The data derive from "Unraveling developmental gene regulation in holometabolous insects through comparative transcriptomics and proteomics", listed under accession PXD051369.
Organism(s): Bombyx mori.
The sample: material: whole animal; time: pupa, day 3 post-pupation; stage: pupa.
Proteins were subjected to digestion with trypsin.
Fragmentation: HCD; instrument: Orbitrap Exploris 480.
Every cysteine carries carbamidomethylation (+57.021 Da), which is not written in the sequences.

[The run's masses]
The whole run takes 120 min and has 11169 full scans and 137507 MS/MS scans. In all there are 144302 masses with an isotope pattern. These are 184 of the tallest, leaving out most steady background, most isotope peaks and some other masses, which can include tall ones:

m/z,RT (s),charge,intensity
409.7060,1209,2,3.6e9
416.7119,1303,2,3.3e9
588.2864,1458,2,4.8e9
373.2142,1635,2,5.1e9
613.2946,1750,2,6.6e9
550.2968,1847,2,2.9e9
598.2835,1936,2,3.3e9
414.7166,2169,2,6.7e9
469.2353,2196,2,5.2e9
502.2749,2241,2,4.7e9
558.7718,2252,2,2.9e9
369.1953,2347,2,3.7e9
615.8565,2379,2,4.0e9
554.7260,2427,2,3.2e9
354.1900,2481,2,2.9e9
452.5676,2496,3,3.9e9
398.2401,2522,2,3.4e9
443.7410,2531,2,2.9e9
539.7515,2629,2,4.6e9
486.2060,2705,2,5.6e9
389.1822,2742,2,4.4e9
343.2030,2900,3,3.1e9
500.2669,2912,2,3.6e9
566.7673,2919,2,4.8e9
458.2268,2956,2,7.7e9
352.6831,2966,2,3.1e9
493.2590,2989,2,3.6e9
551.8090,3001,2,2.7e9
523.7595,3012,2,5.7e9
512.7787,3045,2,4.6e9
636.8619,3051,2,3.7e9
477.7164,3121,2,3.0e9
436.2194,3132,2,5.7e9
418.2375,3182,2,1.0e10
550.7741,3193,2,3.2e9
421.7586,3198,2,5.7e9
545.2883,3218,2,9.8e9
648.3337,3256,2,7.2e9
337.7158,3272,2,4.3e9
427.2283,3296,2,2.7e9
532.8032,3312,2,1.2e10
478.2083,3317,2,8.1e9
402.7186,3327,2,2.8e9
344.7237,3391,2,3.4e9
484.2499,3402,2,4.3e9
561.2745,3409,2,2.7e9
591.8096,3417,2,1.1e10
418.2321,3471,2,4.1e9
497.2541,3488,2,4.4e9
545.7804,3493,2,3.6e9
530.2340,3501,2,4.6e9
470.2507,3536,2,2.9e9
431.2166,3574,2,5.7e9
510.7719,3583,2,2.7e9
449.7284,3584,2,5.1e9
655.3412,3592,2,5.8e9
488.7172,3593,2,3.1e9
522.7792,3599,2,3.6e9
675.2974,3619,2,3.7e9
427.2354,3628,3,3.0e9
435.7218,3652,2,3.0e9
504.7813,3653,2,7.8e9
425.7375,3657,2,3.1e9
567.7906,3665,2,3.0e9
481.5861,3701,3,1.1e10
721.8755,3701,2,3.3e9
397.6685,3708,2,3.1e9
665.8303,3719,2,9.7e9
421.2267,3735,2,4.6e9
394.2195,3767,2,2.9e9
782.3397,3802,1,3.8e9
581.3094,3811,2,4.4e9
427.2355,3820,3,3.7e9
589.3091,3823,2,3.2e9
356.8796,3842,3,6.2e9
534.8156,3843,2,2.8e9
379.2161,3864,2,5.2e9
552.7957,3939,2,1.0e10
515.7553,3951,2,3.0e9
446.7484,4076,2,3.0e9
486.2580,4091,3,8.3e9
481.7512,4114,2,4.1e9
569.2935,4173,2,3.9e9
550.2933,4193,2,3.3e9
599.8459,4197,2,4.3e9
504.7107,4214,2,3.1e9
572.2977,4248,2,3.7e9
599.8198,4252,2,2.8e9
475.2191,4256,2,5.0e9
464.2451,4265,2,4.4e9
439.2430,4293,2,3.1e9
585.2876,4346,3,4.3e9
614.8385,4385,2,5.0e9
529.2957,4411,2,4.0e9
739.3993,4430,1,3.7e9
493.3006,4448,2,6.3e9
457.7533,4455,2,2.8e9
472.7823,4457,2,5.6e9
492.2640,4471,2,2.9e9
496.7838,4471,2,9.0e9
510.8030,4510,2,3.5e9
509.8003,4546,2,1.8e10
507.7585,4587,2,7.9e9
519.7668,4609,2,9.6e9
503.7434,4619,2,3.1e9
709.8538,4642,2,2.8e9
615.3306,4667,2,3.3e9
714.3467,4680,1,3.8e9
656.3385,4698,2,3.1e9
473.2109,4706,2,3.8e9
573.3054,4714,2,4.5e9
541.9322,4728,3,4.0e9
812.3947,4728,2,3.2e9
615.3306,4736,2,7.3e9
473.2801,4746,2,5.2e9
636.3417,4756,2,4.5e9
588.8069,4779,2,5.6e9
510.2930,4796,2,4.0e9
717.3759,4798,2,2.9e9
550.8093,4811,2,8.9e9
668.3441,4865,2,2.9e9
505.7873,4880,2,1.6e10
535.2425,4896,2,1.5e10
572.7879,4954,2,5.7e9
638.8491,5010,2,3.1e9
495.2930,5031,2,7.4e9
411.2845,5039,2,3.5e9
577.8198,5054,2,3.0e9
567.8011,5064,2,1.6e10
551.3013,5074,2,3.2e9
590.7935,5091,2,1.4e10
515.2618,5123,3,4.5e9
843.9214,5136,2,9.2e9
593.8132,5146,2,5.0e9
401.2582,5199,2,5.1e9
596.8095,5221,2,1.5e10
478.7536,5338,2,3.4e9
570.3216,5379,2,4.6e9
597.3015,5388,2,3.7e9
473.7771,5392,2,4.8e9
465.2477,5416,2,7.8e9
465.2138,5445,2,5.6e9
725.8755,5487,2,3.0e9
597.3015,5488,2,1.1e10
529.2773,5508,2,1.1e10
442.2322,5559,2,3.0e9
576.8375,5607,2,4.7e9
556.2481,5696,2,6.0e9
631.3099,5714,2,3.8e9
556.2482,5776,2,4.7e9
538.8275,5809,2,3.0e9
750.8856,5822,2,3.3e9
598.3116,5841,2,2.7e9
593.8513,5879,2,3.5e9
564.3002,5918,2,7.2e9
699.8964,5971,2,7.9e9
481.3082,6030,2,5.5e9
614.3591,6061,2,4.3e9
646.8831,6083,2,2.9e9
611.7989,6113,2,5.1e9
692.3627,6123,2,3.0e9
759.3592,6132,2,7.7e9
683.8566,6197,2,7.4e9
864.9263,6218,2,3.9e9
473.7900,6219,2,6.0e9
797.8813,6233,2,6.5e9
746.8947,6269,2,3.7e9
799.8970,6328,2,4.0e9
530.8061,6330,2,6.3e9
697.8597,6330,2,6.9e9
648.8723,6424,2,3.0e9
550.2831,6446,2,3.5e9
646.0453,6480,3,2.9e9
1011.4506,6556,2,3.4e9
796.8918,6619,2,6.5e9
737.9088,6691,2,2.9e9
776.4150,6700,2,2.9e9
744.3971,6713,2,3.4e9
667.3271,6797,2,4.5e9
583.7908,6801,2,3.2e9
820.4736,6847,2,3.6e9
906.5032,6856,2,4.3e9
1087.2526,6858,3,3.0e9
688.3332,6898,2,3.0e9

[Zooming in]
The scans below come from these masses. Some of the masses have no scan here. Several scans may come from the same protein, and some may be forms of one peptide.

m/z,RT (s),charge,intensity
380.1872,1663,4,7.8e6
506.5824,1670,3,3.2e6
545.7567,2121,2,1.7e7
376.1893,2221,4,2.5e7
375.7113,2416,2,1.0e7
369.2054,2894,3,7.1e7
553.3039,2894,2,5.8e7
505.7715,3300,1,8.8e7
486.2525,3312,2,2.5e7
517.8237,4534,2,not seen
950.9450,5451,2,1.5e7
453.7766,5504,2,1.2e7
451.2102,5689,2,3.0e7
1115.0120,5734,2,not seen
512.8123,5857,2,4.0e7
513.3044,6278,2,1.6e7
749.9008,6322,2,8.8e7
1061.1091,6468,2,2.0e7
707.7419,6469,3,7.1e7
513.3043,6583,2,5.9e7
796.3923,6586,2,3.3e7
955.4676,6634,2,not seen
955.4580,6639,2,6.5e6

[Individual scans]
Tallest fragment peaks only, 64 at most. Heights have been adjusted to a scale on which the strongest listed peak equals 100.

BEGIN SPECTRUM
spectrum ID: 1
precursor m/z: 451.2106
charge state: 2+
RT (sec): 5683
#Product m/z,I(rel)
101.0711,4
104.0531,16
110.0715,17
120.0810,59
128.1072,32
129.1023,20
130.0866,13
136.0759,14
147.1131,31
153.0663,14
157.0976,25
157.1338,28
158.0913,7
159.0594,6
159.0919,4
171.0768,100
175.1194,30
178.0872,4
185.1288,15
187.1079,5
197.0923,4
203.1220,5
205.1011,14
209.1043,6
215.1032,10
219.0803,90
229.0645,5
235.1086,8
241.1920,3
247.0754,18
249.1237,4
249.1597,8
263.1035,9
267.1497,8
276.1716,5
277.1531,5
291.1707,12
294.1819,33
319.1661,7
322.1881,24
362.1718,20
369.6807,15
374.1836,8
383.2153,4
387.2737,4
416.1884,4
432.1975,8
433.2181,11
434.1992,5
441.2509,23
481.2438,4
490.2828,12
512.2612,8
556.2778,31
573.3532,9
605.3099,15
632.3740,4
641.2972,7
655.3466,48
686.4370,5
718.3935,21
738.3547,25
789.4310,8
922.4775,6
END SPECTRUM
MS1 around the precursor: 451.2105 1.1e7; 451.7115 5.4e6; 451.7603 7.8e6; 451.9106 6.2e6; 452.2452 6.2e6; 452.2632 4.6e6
Identified fragments: 219.0803 a2; 120.0810 immonium F; 655.3466 y5; 294.1819 y2; 556.2778 y4; 147.1131 y1; 441.2509 y3; 129.1023 y1-H2O; 362.1718 int. VDF; 247.0754 b2; 104.0531 immonium M; 130.0866 y1-NH3; 229.0645 b2-H2O; 276.1716 y2-H2O; 277.1531 y2-NH3
Peptide candidates:
1. DMVDFFK | very strong

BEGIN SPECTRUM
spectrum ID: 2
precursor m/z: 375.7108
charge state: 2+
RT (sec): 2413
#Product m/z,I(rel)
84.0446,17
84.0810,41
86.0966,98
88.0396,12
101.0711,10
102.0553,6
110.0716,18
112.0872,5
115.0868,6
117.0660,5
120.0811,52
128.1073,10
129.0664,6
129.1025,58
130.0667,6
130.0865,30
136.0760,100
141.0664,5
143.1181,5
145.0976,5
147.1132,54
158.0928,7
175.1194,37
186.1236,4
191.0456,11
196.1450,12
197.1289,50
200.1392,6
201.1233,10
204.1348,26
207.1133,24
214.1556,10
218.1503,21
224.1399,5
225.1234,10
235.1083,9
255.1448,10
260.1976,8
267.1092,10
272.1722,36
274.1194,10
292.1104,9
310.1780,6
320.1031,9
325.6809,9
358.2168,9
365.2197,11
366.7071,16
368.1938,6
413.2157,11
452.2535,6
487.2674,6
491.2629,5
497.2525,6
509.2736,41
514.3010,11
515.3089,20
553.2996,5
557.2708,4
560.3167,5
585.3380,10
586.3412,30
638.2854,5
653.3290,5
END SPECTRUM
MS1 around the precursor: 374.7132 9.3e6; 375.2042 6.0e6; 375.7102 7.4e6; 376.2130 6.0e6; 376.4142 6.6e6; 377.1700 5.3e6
Identified fragments: 86.0966 immonium L/I; 129.1025 y1-H2O; 147.1132 y1; 120.0811 immonium F; 84.0810 immonium K-NH3; 509.2736 y5; 130.0865 y1-NH3; 218.1503 y2; 84.0446 immonium Q-NH3; 366.7071 precursor-H2O²⁺; 365.2197 y3; 201.1233 y2-NH3; 214.1556 a2; 101.0711 a1; 225.1234 b2-NH3; 200.1392 y2-H2O; 452.2535 y4; 368.1938 b4-H2O; 224.1399 b2-H2O; 491.2629 y5-H2O
Peptide candidates:
1. QLGSFAK | strong

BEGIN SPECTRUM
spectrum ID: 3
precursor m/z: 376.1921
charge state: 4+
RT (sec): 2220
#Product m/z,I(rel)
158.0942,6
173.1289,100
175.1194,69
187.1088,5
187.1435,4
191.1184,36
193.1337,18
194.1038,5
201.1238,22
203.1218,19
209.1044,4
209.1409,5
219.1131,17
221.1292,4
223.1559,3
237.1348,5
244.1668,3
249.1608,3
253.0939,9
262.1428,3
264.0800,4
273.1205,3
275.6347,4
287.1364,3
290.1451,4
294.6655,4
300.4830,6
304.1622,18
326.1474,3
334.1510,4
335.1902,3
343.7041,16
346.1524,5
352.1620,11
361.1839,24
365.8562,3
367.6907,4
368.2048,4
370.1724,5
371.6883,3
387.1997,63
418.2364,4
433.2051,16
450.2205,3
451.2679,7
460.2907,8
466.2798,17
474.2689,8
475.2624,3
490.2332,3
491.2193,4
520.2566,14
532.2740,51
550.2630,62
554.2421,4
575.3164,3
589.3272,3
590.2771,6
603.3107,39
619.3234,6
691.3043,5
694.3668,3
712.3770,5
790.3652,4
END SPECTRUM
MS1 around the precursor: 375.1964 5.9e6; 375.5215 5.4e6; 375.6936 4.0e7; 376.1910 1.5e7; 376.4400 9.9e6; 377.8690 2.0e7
Identified fragments: 175.1194 y1; 361.1839 y3; 304.1622 y2; 352.1620 b3; 253.0939 b2; 474.2689 y4; 451.2679 int. VHTL; 158.0942 y1-NH3; 712.3770 y6; 346.1524 b6²⁺; 691.3043 b6; 790.3652 b7; 334.1510 b3-H2O; 554.2421 b5; 694.3668 y6-H2O; 287.1364 y2-NH3; 575.3164 y5; 371.6883 precursor-H2O⁴⁺
Peptide candidates:
1. HDVMAHVHTLGER | strong

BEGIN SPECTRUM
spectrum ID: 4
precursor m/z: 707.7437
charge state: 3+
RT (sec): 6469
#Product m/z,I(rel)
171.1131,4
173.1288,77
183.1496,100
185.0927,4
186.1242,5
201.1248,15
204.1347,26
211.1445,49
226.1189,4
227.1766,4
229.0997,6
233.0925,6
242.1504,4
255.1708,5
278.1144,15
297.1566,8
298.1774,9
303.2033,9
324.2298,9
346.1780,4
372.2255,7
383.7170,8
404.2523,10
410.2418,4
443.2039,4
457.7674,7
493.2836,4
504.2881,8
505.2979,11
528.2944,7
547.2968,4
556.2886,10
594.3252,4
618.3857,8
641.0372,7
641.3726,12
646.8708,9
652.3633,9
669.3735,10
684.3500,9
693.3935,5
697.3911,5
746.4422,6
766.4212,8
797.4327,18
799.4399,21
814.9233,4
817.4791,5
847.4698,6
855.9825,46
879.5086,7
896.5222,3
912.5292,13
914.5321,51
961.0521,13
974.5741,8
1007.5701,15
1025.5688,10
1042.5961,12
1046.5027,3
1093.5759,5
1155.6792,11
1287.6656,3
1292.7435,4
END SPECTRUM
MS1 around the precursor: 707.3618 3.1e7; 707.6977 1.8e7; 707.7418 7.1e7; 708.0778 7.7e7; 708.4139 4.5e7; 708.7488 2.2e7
Identified fragments: 183.1496 int. LP-CO; 173.1288 a2; 914.5321 y9; 211.1445 int. LP; 855.9825 y16²⁺; 204.1347 y2; 799.4399 y15²⁺; 201.1248 b2; 912.5292 y17²⁺; 961.0521 y18²⁺; 641.3726 y18³⁺ M+1; 1042.5961 y10; 505.2979 y5; 1155.6792 y11; 404.2523 y4; 1025.5688 y10-NH3; 646.8708 y12²⁺; 303.2033 y3; 324.2298 int. LPI; 298.1774 b3; 297.1566 int. QPA; 618.3857 y6; 641.0372 y18³⁺; 457.7674 y9²⁺; 746.4422 y7; 847.4698 y16-NH3²⁺; 697.3911 y13²⁺; 186.1242 y2-H2O; 817.4791 y8; 1292.7435 y12; 171.1131 int. LG; 227.1766 int. IL; 226.1189 int. QP; 410.2418 int. LQPA; 443.2039 int. GFTH; 242.1504 int. LQ; 896.5222 y9-H2O
Peptide candidates:
1. SLPILGFTHLQPAQLTTVGK | very strong

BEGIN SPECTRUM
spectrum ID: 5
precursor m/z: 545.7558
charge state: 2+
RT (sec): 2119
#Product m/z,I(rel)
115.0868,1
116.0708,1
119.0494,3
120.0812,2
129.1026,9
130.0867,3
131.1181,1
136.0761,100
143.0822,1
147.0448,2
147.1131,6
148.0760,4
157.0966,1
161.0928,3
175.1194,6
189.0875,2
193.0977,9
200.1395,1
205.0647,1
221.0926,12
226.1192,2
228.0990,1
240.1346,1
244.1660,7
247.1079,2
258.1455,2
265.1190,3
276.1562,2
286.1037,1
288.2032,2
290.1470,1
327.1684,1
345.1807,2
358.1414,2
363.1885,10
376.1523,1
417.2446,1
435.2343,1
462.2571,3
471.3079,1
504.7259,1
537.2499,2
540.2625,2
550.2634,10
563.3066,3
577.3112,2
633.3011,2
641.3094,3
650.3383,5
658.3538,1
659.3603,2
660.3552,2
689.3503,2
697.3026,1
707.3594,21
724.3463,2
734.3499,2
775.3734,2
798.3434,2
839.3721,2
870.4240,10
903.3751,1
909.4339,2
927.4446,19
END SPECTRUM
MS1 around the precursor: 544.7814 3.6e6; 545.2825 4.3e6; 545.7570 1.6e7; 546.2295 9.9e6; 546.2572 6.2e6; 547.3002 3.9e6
Identified fragments: 136.0761 immonium Y; 707.3594 y7; 927.4446 y9; 221.0926 b2; 363.1885 y3; 870.4240 y8; 129.1026 y1-H2O; 193.0977 a2; 147.1131 y1; 650.3383 y6; 563.3066 y5; 462.2571 y4; 130.0867 y1-NH3; 161.0928 int. ST-CO; 276.1562 y2; 258.1455 y2-H2O; 189.0875 int. ST; 689.3503 y7-H2O; 909.4339 y9-H2O; 345.1807 y3-H2O; 537.2499 precursor-NH3²⁺
Peptide candidates:
1. YGYGSTVSEK | very strong

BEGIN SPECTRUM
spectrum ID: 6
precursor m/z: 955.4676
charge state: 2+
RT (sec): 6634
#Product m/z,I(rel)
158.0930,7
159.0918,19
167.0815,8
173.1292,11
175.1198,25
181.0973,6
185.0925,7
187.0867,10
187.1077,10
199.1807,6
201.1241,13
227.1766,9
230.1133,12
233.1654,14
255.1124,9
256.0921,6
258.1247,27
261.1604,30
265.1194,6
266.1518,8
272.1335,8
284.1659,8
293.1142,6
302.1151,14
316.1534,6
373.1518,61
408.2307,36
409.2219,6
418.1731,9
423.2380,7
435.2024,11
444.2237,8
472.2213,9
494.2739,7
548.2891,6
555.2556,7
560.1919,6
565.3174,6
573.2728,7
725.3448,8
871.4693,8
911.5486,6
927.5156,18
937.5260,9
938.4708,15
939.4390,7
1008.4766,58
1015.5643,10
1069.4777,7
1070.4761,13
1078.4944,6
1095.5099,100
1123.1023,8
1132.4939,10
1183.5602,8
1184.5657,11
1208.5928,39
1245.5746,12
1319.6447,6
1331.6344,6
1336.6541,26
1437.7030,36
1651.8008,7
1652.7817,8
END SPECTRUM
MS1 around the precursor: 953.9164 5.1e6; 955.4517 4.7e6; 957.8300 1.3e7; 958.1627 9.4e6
Identified fragments: 1095.5099 y9; 373.1518 b3; 1008.4766 y8; 1208.5928 y10; 1437.7030 y12; 258.1247 b2; 1336.6541 y11; 175.1198 y1; 159.0918 immonium W; 302.1151 int. WD; 201.1241 int. VT; 230.1133 int. TQ; 173.1292 int. VT-CO; 472.2213 b4; 167.0815 int. SP-H2O; 725.3448 y6; 444.2237 a4; 423.2380 y3; 158.0930 y1-NH3; 185.0925 int. SP; 573.2728 b5; 1651.8008 y14; 494.2739 y4; 555.2556 b5-H2O; 565.3174 y5; 316.1534 int. DVT; 548.2891 y5-NH3
Peptide candidates:
1. AWDVTQISPWCAAFTR selected as M+1 | strong

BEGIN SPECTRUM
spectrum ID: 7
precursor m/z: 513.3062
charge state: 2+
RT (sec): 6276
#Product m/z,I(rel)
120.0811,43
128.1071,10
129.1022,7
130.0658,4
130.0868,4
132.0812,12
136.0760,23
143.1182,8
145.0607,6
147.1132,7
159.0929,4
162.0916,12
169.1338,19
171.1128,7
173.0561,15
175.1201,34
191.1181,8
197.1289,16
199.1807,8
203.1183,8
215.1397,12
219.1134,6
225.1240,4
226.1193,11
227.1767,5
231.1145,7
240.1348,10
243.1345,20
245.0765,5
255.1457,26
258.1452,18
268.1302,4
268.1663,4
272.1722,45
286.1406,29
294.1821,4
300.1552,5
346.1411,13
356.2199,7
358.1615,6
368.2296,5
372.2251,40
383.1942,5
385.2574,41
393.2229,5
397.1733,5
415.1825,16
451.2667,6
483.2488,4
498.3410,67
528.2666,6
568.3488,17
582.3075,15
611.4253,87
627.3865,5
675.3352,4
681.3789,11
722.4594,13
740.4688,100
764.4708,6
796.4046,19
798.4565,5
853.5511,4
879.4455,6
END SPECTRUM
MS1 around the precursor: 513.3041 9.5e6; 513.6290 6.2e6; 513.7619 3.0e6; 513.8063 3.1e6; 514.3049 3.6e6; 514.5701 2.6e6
Identified fragments: 740.4688 y6; 611.4253 y5; 498.3410 y4; 272.1722 y2; 385.2574 y3; 175.1201 y1; 286.1406 b3; 255.1457 y2-NH3; 243.1345 int. LE; 258.1452 a3; 415.1825 b4; 173.0561 b2; 722.4594 y6-H2O; 215.1397 int. LE-CO; 143.1182 int. GL-CO; 199.1807 int. LL-CO; 171.1128 int. GL; 356.2199 int. LEL; 528.2666 b5; 145.0607 a2; 227.1767 int. LL; 397.1733 b4-H2O; 368.2296 y3-NH3; 300.1552 int. GLE; 225.1240 int. LE-H2O; 268.1302 b3-H2O; 853.5511 y7
Peptide candidates:
1. N[Deamidated]GLELLLPR | very strong

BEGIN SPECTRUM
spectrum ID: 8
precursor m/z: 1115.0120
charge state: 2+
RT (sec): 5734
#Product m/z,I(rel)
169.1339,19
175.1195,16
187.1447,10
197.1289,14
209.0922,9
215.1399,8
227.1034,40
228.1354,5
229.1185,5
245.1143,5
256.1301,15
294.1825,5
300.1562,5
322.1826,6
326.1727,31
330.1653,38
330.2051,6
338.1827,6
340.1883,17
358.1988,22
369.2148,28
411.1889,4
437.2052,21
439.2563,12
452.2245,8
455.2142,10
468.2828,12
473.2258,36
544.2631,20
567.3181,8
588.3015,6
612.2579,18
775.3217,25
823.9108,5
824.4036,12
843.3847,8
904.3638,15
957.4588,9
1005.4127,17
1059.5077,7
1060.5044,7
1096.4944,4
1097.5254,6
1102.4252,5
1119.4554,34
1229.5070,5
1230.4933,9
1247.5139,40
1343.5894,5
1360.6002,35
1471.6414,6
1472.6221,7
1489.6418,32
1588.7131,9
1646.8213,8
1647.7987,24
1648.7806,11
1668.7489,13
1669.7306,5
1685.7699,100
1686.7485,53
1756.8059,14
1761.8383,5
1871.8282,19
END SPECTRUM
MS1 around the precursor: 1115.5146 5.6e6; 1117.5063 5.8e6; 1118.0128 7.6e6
Identified fragments: 1685.7699 y13; 227.1034 b2-H2O; 1247.5139 y9; 330.1653 int. TID; 473.2258 b4; 1360.6002 y10; 1119.4554 y8; 1489.6418 y11; 326.1727 int. PVE; 775.3217 y5; 358.1988 b3; 544.2631 b5; 1871.8282 y15; 169.1339 int. PV-CO; 612.2579 y4; 1005.4127 y7; 340.1883 b3-H2O; 175.1195 y1; 904.3638 y6; 1756.8059 y14; 197.1289 int. PV; 1668.7489 y13-NH3; 439.2563 int. PVEL; 455.2142 b4-H2O; 187.1447 int. TI-CO; 1230.4933 y9-NH3; 1588.7131 y12; 215.1399 int. TI; 843.3847 y13²⁺; 452.2245 y3; 567.3181 int. PVELQ; 1472.6221 y11-NH3; 338.1827 y2; 1471.6414 y11-H2O; 330.2051 a3; 229.1185 int. ID; 1102.4252 y8-NH3; 1229.5070 y9-H2O; 245.1143 b2; 300.1562 int. IDA
Peptide candidates:
1. [Acetyl]-TTIDAPVELQNTEYCNYR | very strong

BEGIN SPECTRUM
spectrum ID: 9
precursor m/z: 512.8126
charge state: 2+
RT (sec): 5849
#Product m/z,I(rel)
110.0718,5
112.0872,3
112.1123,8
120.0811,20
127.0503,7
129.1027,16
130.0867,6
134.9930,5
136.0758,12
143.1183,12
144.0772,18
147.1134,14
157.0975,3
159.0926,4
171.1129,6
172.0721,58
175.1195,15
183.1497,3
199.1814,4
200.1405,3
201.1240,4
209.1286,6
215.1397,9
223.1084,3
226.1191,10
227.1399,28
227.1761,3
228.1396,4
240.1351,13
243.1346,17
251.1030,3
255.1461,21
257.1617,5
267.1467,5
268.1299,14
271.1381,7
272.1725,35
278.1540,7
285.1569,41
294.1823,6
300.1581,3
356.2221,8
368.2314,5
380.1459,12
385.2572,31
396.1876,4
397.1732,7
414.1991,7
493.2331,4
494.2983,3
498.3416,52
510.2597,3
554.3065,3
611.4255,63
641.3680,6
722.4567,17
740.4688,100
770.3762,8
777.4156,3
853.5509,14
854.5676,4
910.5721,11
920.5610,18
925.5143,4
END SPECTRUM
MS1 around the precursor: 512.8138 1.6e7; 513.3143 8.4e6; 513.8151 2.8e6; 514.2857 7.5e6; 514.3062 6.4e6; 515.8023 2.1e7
Compared with scan 7, this peptide measures about 0.99 Da lighter. Shared peaks include scan 7's y1, y2, y3, y4, y5, y6 and y7. Moved by the same mass: scan 7's b2 to 172.0721, b3 to 285.1569, b4 to 414.1991.
Identified fragments: 740.4688 y6; 611.4255 y5; 172.0721 b2; 498.3416 y4; 285.1569 b3; 272.1725 y2; 385.2572 y3; 255.1461 y2-NH3; 144.0772 a2; 722.4567 y6-H2O; 243.1346 int. LE; 175.1195 y1; 268.1299 b3-NH3; 853.5509 y7; 143.1183 int. GL-CO; 910.5721 y8; 215.1397 int. LE-CO; 356.2221 int. LEL; 414.1991 b4; 397.1732 b4-NH3; 171.1129 int. GL; 257.1617 a3; 267.1467 b3-H2O; 368.2314 y3-NH3; 199.1814 int. LL-CO; 396.1876 b4-H2O; 227.1761 int. LL; 300.1581 int. GLE; 510.2597 b5-NH3; 112.0872 immonium R-NH3
Peptide candidates:
1. NGLELLLPR | very strong

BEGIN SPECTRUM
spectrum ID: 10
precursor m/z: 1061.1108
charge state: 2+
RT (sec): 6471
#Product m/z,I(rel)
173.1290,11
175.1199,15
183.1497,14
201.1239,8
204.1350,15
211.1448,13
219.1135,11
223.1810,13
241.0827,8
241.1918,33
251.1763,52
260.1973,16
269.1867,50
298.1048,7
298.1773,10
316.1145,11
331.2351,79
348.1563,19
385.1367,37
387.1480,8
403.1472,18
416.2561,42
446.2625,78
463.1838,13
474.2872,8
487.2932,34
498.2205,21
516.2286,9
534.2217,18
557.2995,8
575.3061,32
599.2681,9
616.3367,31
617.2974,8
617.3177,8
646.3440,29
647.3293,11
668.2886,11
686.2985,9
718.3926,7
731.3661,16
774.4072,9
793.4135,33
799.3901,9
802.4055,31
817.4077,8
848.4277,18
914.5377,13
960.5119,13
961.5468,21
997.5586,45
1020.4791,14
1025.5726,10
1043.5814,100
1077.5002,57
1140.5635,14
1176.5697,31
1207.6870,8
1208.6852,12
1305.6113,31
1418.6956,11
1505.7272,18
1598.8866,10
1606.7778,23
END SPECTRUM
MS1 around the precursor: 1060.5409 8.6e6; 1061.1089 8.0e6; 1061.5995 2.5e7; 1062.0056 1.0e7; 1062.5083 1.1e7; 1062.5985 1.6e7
Same neutral mass as scan 4, at another charge and at about the same time. Shared peaks include that scan's b2, b3, y2 and y9.
Identified fragments: 487.2932 y5-H2O; 204.1350 y2; 914.5377 y9; 173.1290 a2; 298.1773 b3; 1025.5726 y10-NH3; 1207.6870 b11; 201.1239 b2
Peptide candidates:
1. SLPILGFTHLQPAQLTTVGK | weak

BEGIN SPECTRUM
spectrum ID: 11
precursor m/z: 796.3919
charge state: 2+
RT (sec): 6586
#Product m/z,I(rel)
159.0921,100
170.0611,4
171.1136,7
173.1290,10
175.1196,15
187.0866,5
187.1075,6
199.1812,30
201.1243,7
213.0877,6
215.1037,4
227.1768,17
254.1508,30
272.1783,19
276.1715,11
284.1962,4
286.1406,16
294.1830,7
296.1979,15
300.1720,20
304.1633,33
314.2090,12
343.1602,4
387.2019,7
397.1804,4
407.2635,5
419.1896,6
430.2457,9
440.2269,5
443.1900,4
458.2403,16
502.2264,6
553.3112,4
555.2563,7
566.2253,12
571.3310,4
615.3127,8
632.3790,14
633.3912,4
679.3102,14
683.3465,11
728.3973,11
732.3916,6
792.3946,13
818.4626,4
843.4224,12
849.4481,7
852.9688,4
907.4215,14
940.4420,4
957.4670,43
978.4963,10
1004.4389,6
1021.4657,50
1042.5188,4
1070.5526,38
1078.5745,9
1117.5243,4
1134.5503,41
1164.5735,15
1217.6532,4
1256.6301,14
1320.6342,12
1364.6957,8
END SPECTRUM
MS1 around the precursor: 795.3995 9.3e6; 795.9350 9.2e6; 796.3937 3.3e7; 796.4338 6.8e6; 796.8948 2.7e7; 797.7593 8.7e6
Identified fragments: 159.0921 immonium W; 1021.4657 y8; 957.4670 y8-CH4SO; 1134.5503 y9; 1070.5526 y9-CH4SO; 304.1633 y2; 254.1508 b3-H2O; 199.1812 int. LL-CO; 300.1720 int. LW; 272.1783 int. LW-CO; 227.1768 int. LL; 458.2403 b4; 175.1196 y1; 679.3102 y5; 907.4215 y7; 1256.6301 y10-CH4SO; 792.3946 y6; 1320.6342 y10; 843.4224 y7-CH4SO; 566.2253 y4; 728.3973 y6-CH4SO; 173.1290 int. SL-CO; 430.2457 a4; 615.3127 y5-CH4SO; 387.2019 int. SLW; 201.1243 int. SL; 419.1896 y3; 1004.4389 y8-NH3; 502.2264 y8-H2O²⁺; 440.2269 b4-H2O; 571.3310 b5; 553.3112 b5-H2O; 343.1602 int. LND; 1117.5243 y9-NH3
Peptide candidates:
1. ASLWLNDLLM[Oxidation]DER | very strong

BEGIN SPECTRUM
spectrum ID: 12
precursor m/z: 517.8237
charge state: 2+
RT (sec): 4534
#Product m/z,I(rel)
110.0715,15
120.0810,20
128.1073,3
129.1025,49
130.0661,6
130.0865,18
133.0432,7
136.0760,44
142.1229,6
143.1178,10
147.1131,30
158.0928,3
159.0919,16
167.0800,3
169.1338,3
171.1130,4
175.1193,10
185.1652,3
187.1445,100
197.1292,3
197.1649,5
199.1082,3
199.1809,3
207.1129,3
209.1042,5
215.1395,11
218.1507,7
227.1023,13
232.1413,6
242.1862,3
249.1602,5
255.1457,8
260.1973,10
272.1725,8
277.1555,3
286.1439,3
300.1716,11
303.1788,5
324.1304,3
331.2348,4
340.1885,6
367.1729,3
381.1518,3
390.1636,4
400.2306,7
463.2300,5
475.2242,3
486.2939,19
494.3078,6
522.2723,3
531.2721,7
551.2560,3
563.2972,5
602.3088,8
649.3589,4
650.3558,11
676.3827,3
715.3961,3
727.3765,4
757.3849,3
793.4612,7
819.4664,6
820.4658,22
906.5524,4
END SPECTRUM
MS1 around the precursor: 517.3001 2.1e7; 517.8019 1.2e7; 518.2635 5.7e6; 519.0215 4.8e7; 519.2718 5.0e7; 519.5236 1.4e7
Identified fragments: 129.1025 y1-H2O; 136.0760 immonium Y; 147.1131 y1; 130.0865 y1-NH3; 159.0919 immonium W; 218.1507 y2; 793.4612 y6; 331.2348 y3; 906.5524 y7; 242.1862 b2
Peptide candidates:
1. KLWIYLAK | very strong

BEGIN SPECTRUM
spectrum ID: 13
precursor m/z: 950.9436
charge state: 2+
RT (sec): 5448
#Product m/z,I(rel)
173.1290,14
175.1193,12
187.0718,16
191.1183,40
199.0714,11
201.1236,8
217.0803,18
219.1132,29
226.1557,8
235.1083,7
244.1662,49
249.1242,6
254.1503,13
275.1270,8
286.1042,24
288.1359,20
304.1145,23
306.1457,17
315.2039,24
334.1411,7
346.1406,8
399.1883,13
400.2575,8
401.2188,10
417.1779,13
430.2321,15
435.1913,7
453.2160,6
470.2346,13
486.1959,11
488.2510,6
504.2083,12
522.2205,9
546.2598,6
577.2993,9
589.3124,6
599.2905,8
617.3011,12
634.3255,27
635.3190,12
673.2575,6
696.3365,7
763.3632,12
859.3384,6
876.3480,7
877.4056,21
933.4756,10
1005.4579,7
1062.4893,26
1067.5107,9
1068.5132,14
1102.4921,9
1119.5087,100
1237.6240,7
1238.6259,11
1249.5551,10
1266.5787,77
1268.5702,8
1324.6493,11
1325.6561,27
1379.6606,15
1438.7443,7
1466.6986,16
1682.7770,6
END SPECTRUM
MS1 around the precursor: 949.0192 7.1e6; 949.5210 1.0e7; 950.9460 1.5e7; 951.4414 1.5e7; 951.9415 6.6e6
Identified fragments: 1119.5087 y11; 1266.5787 y12; 244.1662 y2; 191.1183 a2; 219.1132 b2; 634.3255 y6; 1062.4893 y10; 286.1042 int. SES-H2O; 315.2039 y3; 304.1145 int. SES; 877.4056 y8; 288.1359 b3-H2O; 217.0803 int. SE; 306.1457 b3; 1466.6986 y14; 187.0718 int. EG; 1379.6606 y13; 430.2321 y4; 173.1290 int. SL-CO; 417.1779 b4-H2O; 504.2083 b5-H2O; 763.3632 y7; 199.0714 int. SE-H2O; 1249.5551 b12-H2O; 577.2993 y5; 1102.4921 y11-NH3; 522.2205 b5; 226.1557 y2-H2O; 201.1236 int. SL; 435.1913 b4; 235.1083 int. FS; 1005.4579 y9; 1682.7770 y16
Peptide candidates:
1. AFSESLFGGQNEGFDAPK | very strong
Probable co-eluting peptide: EFGEISGINSGIATAYDR/2 at m/z 950.46, with 175.1193 y1; 334.1411 b3; 696.3365 y6; 1067.5107 y10; 1237.6240 y12; 1324.6493 y13

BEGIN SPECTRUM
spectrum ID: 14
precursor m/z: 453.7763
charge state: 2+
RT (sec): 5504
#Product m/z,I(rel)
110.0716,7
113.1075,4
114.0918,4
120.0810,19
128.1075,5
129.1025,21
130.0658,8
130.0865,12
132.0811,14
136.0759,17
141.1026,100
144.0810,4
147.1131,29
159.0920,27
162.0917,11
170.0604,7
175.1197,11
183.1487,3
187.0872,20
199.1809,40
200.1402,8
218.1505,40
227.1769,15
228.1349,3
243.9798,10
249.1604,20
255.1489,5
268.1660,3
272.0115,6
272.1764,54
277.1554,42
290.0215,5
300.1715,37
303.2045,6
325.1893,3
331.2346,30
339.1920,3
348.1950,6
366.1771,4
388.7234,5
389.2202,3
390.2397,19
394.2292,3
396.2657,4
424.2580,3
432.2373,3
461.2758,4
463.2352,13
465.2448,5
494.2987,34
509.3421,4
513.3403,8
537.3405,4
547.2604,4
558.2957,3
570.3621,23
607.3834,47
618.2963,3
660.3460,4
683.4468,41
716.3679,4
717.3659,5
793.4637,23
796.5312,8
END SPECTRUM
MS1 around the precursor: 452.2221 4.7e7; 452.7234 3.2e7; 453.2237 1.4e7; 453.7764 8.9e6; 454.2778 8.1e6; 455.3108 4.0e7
Relative to scan 12, this peptide measures about 128.09 Da lighter. Recurring here: that scan's y1, y2, y3 and y6.
Identified fragments: 272.1764 a2; 607.3834 y5; 218.1505 y2; 300.1715 b2; 494.2987 y4; 331.2346 y3; 147.1131 y1; 159.0920 immonium W; 793.4637 y6; 129.1025 y1-H2O; 390.2397 int. IYL; 136.0759 immonium Y; 463.2352 int. WIY; 130.0865 y1-NH3; 200.1402 y2-H2O; 348.1950 int. YLA; 388.7234 y6-NH3²⁺; 461.2758 int. IYLA
Peptide candidates:
1. LWIYLAK | very strong

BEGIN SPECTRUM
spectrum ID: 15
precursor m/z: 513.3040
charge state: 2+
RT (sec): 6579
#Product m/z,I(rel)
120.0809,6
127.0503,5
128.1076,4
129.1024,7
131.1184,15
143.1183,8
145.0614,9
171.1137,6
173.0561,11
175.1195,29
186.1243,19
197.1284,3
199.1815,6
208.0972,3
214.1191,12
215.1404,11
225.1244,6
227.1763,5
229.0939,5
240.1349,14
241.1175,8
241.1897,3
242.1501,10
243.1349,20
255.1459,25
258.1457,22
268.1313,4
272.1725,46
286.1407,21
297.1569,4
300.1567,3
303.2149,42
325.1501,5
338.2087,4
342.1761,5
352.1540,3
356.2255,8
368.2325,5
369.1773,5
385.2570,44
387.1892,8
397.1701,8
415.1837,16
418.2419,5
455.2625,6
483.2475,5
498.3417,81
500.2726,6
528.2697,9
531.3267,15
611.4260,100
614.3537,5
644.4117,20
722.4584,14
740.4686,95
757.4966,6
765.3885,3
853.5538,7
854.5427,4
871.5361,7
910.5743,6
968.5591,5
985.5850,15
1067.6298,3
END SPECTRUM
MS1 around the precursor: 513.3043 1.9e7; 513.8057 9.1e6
Same precursor as scan 7, but 5 min later. Shared peaks include that scan's b5, y1, y2, y3, y4, y5, y6 and y7.
Identified fragments: 611.4260 y5; 740.4686 y6; 498.3417 y4; 272.1725 y2; 385.2570 y3; 175.1195 y1; 255.1459 y2-NH3; 258.1457 a3; 286.1407 b3; 243.1349 int. LE; 415.1837 b4; 722.4584 y6-H2O; 173.0561 b2; 215.1404 int. LE-CO; 145.0614 a2; 528.2697 b5; 143.1183 int. GL-CO; 387.1892 a4; 397.1701 b4-H2O; 853.5538 y7; 199.1815 int. LL-CO; 225.1244 int. LE-H2O; 171.1137 int. GL; 500.2726 a5; 910.5743 y8; 368.2325 y3-NH3; 227.1763 int. LL; 268.1313 b3-H2O; 300.1567 int. GLE
Peptide candidates:
1. N[Deamidated]GLELLLPR | very strong

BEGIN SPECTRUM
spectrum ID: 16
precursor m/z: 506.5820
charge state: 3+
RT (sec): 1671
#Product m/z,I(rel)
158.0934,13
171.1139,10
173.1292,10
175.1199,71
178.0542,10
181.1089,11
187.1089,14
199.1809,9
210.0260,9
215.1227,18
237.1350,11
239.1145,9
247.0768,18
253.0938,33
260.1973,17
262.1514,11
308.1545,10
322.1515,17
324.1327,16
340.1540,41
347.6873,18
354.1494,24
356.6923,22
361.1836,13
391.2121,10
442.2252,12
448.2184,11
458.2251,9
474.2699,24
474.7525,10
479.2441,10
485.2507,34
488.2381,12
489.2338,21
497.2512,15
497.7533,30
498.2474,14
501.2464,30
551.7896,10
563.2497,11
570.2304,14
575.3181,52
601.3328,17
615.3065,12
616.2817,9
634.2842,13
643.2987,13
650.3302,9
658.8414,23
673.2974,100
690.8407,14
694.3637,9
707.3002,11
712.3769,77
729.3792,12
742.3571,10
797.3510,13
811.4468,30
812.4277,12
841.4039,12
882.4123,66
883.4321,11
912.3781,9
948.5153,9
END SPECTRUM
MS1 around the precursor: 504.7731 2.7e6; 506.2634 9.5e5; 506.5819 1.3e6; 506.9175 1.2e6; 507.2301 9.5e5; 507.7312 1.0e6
Compared with scan 3, this peptide measures about 15.98 Da heavier. Recurring here: that scan's b2, y1, y3, y4, y5 and y6. Shifted by that mass, divided by the ion's charge: scan 3's b5 to 570.2304, b6 to 707.3002, b6²⁺ to 354.1494.
Identified fragments: 712.3769 y6; 175.1199 y1; 575.3181 y5; 485.2507 precursor-CH4SO³⁺; 253.0938 b2; 811.4468 y7; 474.2699 y4; 354.1494 b6²⁺; 658.8414 y12-CH4SO²⁺; 356.6923 y6²⁺; 347.6873 y6-H2O²⁺; 690.8407 y12²⁺; 570.2304 b5; 361.1836 y3; 643.2987 b6-CH4SO; 158.0934 y1-NH3; 707.3002 b6; 474.7525 y8²⁺; 694.3637 y6-H2O; 948.5153 y8
Peptide candidates:
1. HDVM[Oxidation]AHVHTLGER | very strong

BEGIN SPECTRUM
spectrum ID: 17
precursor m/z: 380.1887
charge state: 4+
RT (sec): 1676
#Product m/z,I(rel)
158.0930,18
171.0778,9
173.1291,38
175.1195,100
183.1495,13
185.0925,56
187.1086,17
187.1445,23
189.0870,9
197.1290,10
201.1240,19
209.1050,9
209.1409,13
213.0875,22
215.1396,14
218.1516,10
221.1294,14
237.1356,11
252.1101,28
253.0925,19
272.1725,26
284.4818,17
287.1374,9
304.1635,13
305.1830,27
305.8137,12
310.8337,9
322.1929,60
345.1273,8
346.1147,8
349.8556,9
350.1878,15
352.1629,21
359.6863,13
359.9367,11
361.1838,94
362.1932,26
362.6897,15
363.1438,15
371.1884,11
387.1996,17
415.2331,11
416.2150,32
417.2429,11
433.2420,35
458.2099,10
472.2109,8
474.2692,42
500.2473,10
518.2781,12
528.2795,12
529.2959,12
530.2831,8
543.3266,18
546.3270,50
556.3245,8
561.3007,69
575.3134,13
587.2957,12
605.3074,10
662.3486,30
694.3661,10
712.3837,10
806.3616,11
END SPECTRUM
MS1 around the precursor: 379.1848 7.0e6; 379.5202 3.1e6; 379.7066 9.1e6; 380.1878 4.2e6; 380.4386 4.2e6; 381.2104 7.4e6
The same neutral mass as scan 16, in a different charge state and at about the same time. Recurring here: that scan's b2, y1, y3, y4, y5 and y6.
Identified fragments: 175.1195 y1; 361.1838 y3; 474.2692 y4; 352.1629 b3; 253.0925 b2; 158.0930 y1-NH3; 304.1635 y2; 575.3134 y5; 806.3616 b7; 712.3837 y6; 694.3661 y6-H2O; 287.1374 y2-NH3; 472.2109 b8²⁺
Peptide candidates:
1. HDVM[Oxidation]AHVHTLGER | very strong

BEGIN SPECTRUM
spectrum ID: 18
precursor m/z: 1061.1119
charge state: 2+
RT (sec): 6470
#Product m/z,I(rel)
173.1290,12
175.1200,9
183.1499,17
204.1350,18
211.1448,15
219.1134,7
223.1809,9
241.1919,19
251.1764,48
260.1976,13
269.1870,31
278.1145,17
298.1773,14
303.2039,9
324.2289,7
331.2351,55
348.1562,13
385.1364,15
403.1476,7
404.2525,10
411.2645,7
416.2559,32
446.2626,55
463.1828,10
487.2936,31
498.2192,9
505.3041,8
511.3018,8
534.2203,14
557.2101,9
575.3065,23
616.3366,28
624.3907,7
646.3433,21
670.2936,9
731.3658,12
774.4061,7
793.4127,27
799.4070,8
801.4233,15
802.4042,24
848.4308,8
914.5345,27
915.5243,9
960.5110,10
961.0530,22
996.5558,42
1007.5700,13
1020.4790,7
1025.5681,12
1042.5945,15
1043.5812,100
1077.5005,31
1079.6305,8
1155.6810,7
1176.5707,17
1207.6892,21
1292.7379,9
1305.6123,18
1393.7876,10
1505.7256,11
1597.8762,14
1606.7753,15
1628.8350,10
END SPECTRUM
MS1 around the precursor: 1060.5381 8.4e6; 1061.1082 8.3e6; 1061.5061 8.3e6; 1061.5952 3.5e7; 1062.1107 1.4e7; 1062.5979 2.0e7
Same neutral mass as scan 4, at another charge and at about the same time. The peaks in common include scan 4's y3, y4, y5, y9, y10, y11, y12 and y18²⁺.
Identified fragments: 487.2936 y5-H2O; 914.5345 y9; 961.0530 y18²⁺; 1207.6892 b11; 204.1350 y2; 1042.5945 y10; 1597.8762 y15; 298.1773 b3; 1025.5681 y10-NH3; 173.1290 a2; 404.2525 y4; 1393.7876 y13; 1292.7379 y12; 303.2039 y3; 505.3041 y5; 1079.6305 b10; 324.2289 int. LPI; 411.2645 b4; 1155.6810 y11
Peptide candidates:
1. SLPILGFTHLQPAQLTTVGK | very strong

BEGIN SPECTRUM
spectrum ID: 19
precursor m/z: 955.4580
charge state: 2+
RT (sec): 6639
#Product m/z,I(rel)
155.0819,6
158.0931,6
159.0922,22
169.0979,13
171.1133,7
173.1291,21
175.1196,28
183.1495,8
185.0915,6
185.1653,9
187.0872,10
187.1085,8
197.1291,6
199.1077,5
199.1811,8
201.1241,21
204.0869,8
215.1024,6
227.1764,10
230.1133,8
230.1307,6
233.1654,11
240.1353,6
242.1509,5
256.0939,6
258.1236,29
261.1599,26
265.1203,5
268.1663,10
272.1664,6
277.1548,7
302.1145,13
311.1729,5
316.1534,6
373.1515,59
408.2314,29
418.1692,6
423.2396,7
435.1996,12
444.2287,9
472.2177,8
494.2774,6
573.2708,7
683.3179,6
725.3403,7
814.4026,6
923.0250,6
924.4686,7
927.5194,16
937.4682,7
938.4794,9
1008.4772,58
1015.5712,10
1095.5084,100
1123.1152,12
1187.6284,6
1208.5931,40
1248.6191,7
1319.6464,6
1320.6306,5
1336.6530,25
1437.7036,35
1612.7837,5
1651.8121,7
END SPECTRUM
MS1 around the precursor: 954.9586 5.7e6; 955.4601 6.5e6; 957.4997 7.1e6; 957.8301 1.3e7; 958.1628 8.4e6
Identified fragments: 1095.5084 y9; 373.1515 b3; 1008.4772 y8; 1208.5931 y10; 1437.7036 y12; 258.1236 b2; 175.1196 y1; 1336.6530 y11; 159.0922 immonium W; 201.1241 int. VT; 173.1291 int. VT-CO; 302.1145 int. WD; 444.2287 a4; 230.1133 int. TQ; 472.2177 b4; 187.1085 int. DV-CO; 725.3403 y6; 573.2708 b5; 1651.8121 y14; 423.2396 y3; 316.1534 int. DVT; 158.0931 y1-NH3; 683.3179 b6-H2O; 814.4026 b7; 215.1024 int. DV; 494.2774 y4; 230.1307 a2; 185.0915 int. SP; 1319.6464 y11-NH3; 242.1509 int. QI
Peptide candidates:
1. AWDVTQISPWCAAFTR selected as M+1 | very strong

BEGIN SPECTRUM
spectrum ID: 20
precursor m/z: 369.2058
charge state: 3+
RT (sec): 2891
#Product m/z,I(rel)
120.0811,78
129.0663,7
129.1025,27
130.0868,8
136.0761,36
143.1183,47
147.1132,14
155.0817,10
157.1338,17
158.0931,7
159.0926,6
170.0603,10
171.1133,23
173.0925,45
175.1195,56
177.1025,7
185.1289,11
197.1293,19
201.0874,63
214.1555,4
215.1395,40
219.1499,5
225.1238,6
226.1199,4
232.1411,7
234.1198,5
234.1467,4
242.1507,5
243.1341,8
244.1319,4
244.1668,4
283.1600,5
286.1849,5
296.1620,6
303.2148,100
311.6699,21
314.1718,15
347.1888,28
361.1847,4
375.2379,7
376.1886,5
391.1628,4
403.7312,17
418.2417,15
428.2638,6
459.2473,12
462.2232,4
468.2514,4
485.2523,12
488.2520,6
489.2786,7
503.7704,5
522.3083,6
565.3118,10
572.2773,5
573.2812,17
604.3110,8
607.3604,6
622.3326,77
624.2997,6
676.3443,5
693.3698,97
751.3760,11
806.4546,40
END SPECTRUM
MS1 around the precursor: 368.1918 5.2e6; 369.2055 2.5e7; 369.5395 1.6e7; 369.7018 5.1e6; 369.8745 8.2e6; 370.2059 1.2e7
Identified fragments: 303.2148 y2; 693.3698 y6; 120.0811 immonium F; 622.3326 y5; 201.0874 int. AE; 175.1195 y1; 143.1183 a2; 173.0925 int. AE-CO; 806.4546 y7; 215.1395 int. EL-CO; 347.1888 y6²⁺; 171.1133 b2; 311.6699 y5²⁺; 157.1338 int. LA-CO; 403.7312 y7²⁺; 418.2417 y3; 314.1718 int. AEL; 459.2473 y8-H2O²⁺; 185.1289 int. LA; 565.3118 y4; 243.1341 int. EL; 129.0663 int. AG; 158.0931 y1-NH3; 296.1620 int. AEL-H2O; 225.1238 int. EL-H2O; 283.1600 y4²⁺; 242.1507 int. LAG; 503.7704 y9²⁺; 676.3443 y6-NH3; 286.1849 y2-NH3; 468.2514 y8²⁺; 391.1628 int. AGFD; 244.1319 int. DK
Peptide candidates:
1. VAELAGFDKR | very strong

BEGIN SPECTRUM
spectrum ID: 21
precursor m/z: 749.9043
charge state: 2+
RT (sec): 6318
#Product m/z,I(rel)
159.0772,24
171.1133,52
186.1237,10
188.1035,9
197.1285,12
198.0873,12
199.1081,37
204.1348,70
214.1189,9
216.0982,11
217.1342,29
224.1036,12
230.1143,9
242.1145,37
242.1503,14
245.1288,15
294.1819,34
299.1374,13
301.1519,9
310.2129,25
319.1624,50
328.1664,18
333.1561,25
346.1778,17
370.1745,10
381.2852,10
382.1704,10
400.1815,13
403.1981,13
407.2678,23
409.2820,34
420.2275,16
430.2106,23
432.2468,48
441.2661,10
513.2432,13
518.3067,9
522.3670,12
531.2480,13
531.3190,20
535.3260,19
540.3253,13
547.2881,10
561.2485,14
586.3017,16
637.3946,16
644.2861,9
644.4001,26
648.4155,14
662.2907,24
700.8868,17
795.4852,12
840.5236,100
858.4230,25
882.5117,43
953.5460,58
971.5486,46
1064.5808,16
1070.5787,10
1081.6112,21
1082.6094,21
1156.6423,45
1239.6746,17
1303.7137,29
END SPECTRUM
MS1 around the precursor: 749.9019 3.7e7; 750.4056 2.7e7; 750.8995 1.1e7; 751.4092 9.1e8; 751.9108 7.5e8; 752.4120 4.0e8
Identified fragments: 953.5460 y8; 882.5117 y7; 242.1145 b3-H2O; 294.1819 y2; 159.0772 b2; 407.2678 y3; 1082.6094 y9 M+1; 1081.6112 y9; 535.3260 y4; 1239.6746 y11; 1064.5808 y9-NH3; 648.4155 y5; 299.1374 b4-H2O; 400.1815 b5-H2O; 795.4852 y6; 518.3067 y4-NH3; 301.1519 int. TQA
Peptide candidates:
1. GTTGTQASFLQLFK | strong

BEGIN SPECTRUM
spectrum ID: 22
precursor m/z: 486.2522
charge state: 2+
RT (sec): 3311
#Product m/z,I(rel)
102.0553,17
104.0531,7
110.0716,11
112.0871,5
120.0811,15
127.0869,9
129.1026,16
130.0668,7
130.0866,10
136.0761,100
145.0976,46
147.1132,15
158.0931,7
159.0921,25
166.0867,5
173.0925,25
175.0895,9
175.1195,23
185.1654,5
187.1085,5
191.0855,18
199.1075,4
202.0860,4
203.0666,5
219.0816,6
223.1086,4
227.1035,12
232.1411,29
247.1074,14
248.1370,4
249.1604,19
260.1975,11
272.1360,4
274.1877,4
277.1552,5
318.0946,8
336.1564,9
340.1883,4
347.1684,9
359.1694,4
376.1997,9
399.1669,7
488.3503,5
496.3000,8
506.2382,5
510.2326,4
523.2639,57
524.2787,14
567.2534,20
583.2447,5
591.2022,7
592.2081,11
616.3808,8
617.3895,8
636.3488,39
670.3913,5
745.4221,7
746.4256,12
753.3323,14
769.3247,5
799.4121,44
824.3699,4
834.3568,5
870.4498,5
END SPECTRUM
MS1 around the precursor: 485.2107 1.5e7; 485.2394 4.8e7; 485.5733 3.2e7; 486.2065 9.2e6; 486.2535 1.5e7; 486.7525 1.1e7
Identified fragments: 136.0761 immonium Y; 523.2639 y4; 145.0976 a2; 799.4121 y6; 636.3488 y5; 173.0925 b2; 175.1195 y1; 249.1604 int. YI-CO; 120.0811 immonium F; 336.1564 b3; 158.0931 y1-NH3; 506.2382 y4-NH3; 870.4498 y7; 277.1552 int. YI; 112.0871 immonium R-NH3; 272.1360 y2-NH3; 359.1694 y3-NH3
Peptide candidates:
1. TAYIFSNR | very strong

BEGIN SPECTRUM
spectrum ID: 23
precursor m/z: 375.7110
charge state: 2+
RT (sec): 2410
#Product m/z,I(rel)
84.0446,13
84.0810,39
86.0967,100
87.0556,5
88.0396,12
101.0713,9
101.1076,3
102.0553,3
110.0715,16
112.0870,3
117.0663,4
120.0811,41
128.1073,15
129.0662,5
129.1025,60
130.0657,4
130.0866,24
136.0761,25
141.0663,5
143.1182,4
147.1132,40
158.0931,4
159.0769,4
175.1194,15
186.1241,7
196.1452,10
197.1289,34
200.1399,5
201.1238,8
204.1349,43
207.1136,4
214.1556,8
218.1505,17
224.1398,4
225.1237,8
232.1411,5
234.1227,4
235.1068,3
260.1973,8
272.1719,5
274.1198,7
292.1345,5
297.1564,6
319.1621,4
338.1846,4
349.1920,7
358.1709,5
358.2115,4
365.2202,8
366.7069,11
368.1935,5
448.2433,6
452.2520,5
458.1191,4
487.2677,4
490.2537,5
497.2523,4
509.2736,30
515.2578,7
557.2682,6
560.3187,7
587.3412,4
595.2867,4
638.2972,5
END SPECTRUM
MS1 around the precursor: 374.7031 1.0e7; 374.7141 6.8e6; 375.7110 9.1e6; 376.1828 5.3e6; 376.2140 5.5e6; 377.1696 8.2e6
Same precursor as scan 2 and at about the same time. Recurring here: scan 2's y1, y2, y3, y4 and y5.
Identified fragments: 86.0967 immonium L/I; 129.1025 y1-H2O; 120.0811 immonium F; 147.1132 y1; 84.0810 immonium K-NH3; 509.2736 y5; 130.0866 y1-NH3; 218.1505 y2; 84.0446 immonium Q-NH3; 366.7069 precursor-H2O²⁺; 101.0713 a1; 225.1237 b2-NH3; 201.1238 y2-NH3; 365.2202 y3; 214.1556 a2; 515.2578 b5-H2O; 200.1399 y2-H2O; 368.1935 b4-H2O; 452.2520 y4; 207.1136 int. SF-CO; 224.1398 b2-H2O; 101.1076 immonium K; 235.1068 int. SF
Peptide candidates:
1. QLGSFAK | strong

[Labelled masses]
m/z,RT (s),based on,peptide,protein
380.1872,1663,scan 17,HDVM[Oxidation]AHVHTLGER,Adenylosuccinate lyase (A0A8R1WLQ0)
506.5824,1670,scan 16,HDVM[Oxidation]AHVHTLGER,Adenylosuccinate lyase (A0A8R1WLQ0)
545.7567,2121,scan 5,YGYGSTVSEK,Multiple inositol polyphosphate phosphatase 1 (A0A8R1WL63)
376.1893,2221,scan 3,HDVMAHVHTLGER,Adenylosuccinate lyase (A0A8R1WLQ0)
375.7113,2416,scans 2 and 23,QLGSFAK,Adenylosuccinate lyase (A0A8R1WLQ0)
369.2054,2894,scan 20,VAELAGFDKR,Adenylosuccinate lyase (A0A8R1WLQ0)
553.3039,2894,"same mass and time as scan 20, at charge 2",VAELAGFDKR,Adenylosuccinate lyase (A0A8R1WLQ0)
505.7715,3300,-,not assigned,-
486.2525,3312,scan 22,TAYIFSNR,Multiple inositol polyphosphate phosphatase 1 (A0A8R1WL63)
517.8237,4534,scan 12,KLWIYLAK,Adenylosuccinate lyase (A0A8R1WLQ0)
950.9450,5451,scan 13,AFSESLFGGQNEGFDAPK,Multiple inositol polyphosphate phosphatase 1 (A0A8R1WL63)
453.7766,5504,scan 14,LWIYLAK,Adenylosuccinate lyase (A0A8R1WLQ0)
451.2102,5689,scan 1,DMVDFFK,Multiple inositol polyphosphate phosphatase 1 (A0A8R1WL63)
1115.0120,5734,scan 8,[Acetyl]-TTIDAPVELQNTEYCNYR,Adenylosuccinate lyase (A0A8R1WLQ0)
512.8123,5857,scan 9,NGLELLLPR,Adenylosuccinate lyase (A0A8R1WLQ0)
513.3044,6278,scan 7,N[Deamidated]GLELLLPR,Adenylosuccinate lyase (A0A8R1WLQ0)
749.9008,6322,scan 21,GTTGTQASFLQLFK,Adenylosuccinate lyase (A0A8R1WLQ0)
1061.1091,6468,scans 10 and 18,SLPILGFTHLQPAQLTTVGK,Adenylosuccinate lyase (A0A8R1WLQ0)
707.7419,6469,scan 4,SLPILGFTHLQPAQLTTVGK,Adenylosuccinate lyase (A0A8R1WLQ0)
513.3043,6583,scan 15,N[Deamidated]GLELLLPR,Adenylosuccinate lyase (A0A8R1WLQ0)
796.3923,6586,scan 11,ASLWLNDLLM[Oxidation]DER,Adenylosuccinate lyase (A0A8R1WLQ0)
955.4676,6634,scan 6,AWDVTQISPWCAAFTR selected as M+1,Multiple inositol polyphosphate phosphatase 1 (A0A8R1WL63)
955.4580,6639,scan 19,AWDVTQISPWCAAFTR selected as M+1,Multiple inositol polyphosphate phosphatase 1 (A0A8R1WL63)

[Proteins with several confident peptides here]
- Scans 1, 5, 6, 13, 19 and 22: 5 peptides of Multiple inositol polyphosphate phosphatase 1 (A0A8R1WL63). These scans cover residues 35-42, 174-191, 264-279, 297-306 and 314-320 of its 468 residues.
- Scans 2, 3, 4, 7, 8, 9, 11, 12, 14, 15, 16, 17, 18, 20, 21 and 23: 10 peptides of Adenylosuccinate lyase (A0A8R1WLQ0). These scans cover residues 2-19, 46-53, 91-103, 131-139, 146-152, 156-175, 177-189, 205-218 and 231-240 of its 492 residues. Scan 10 may belong here too.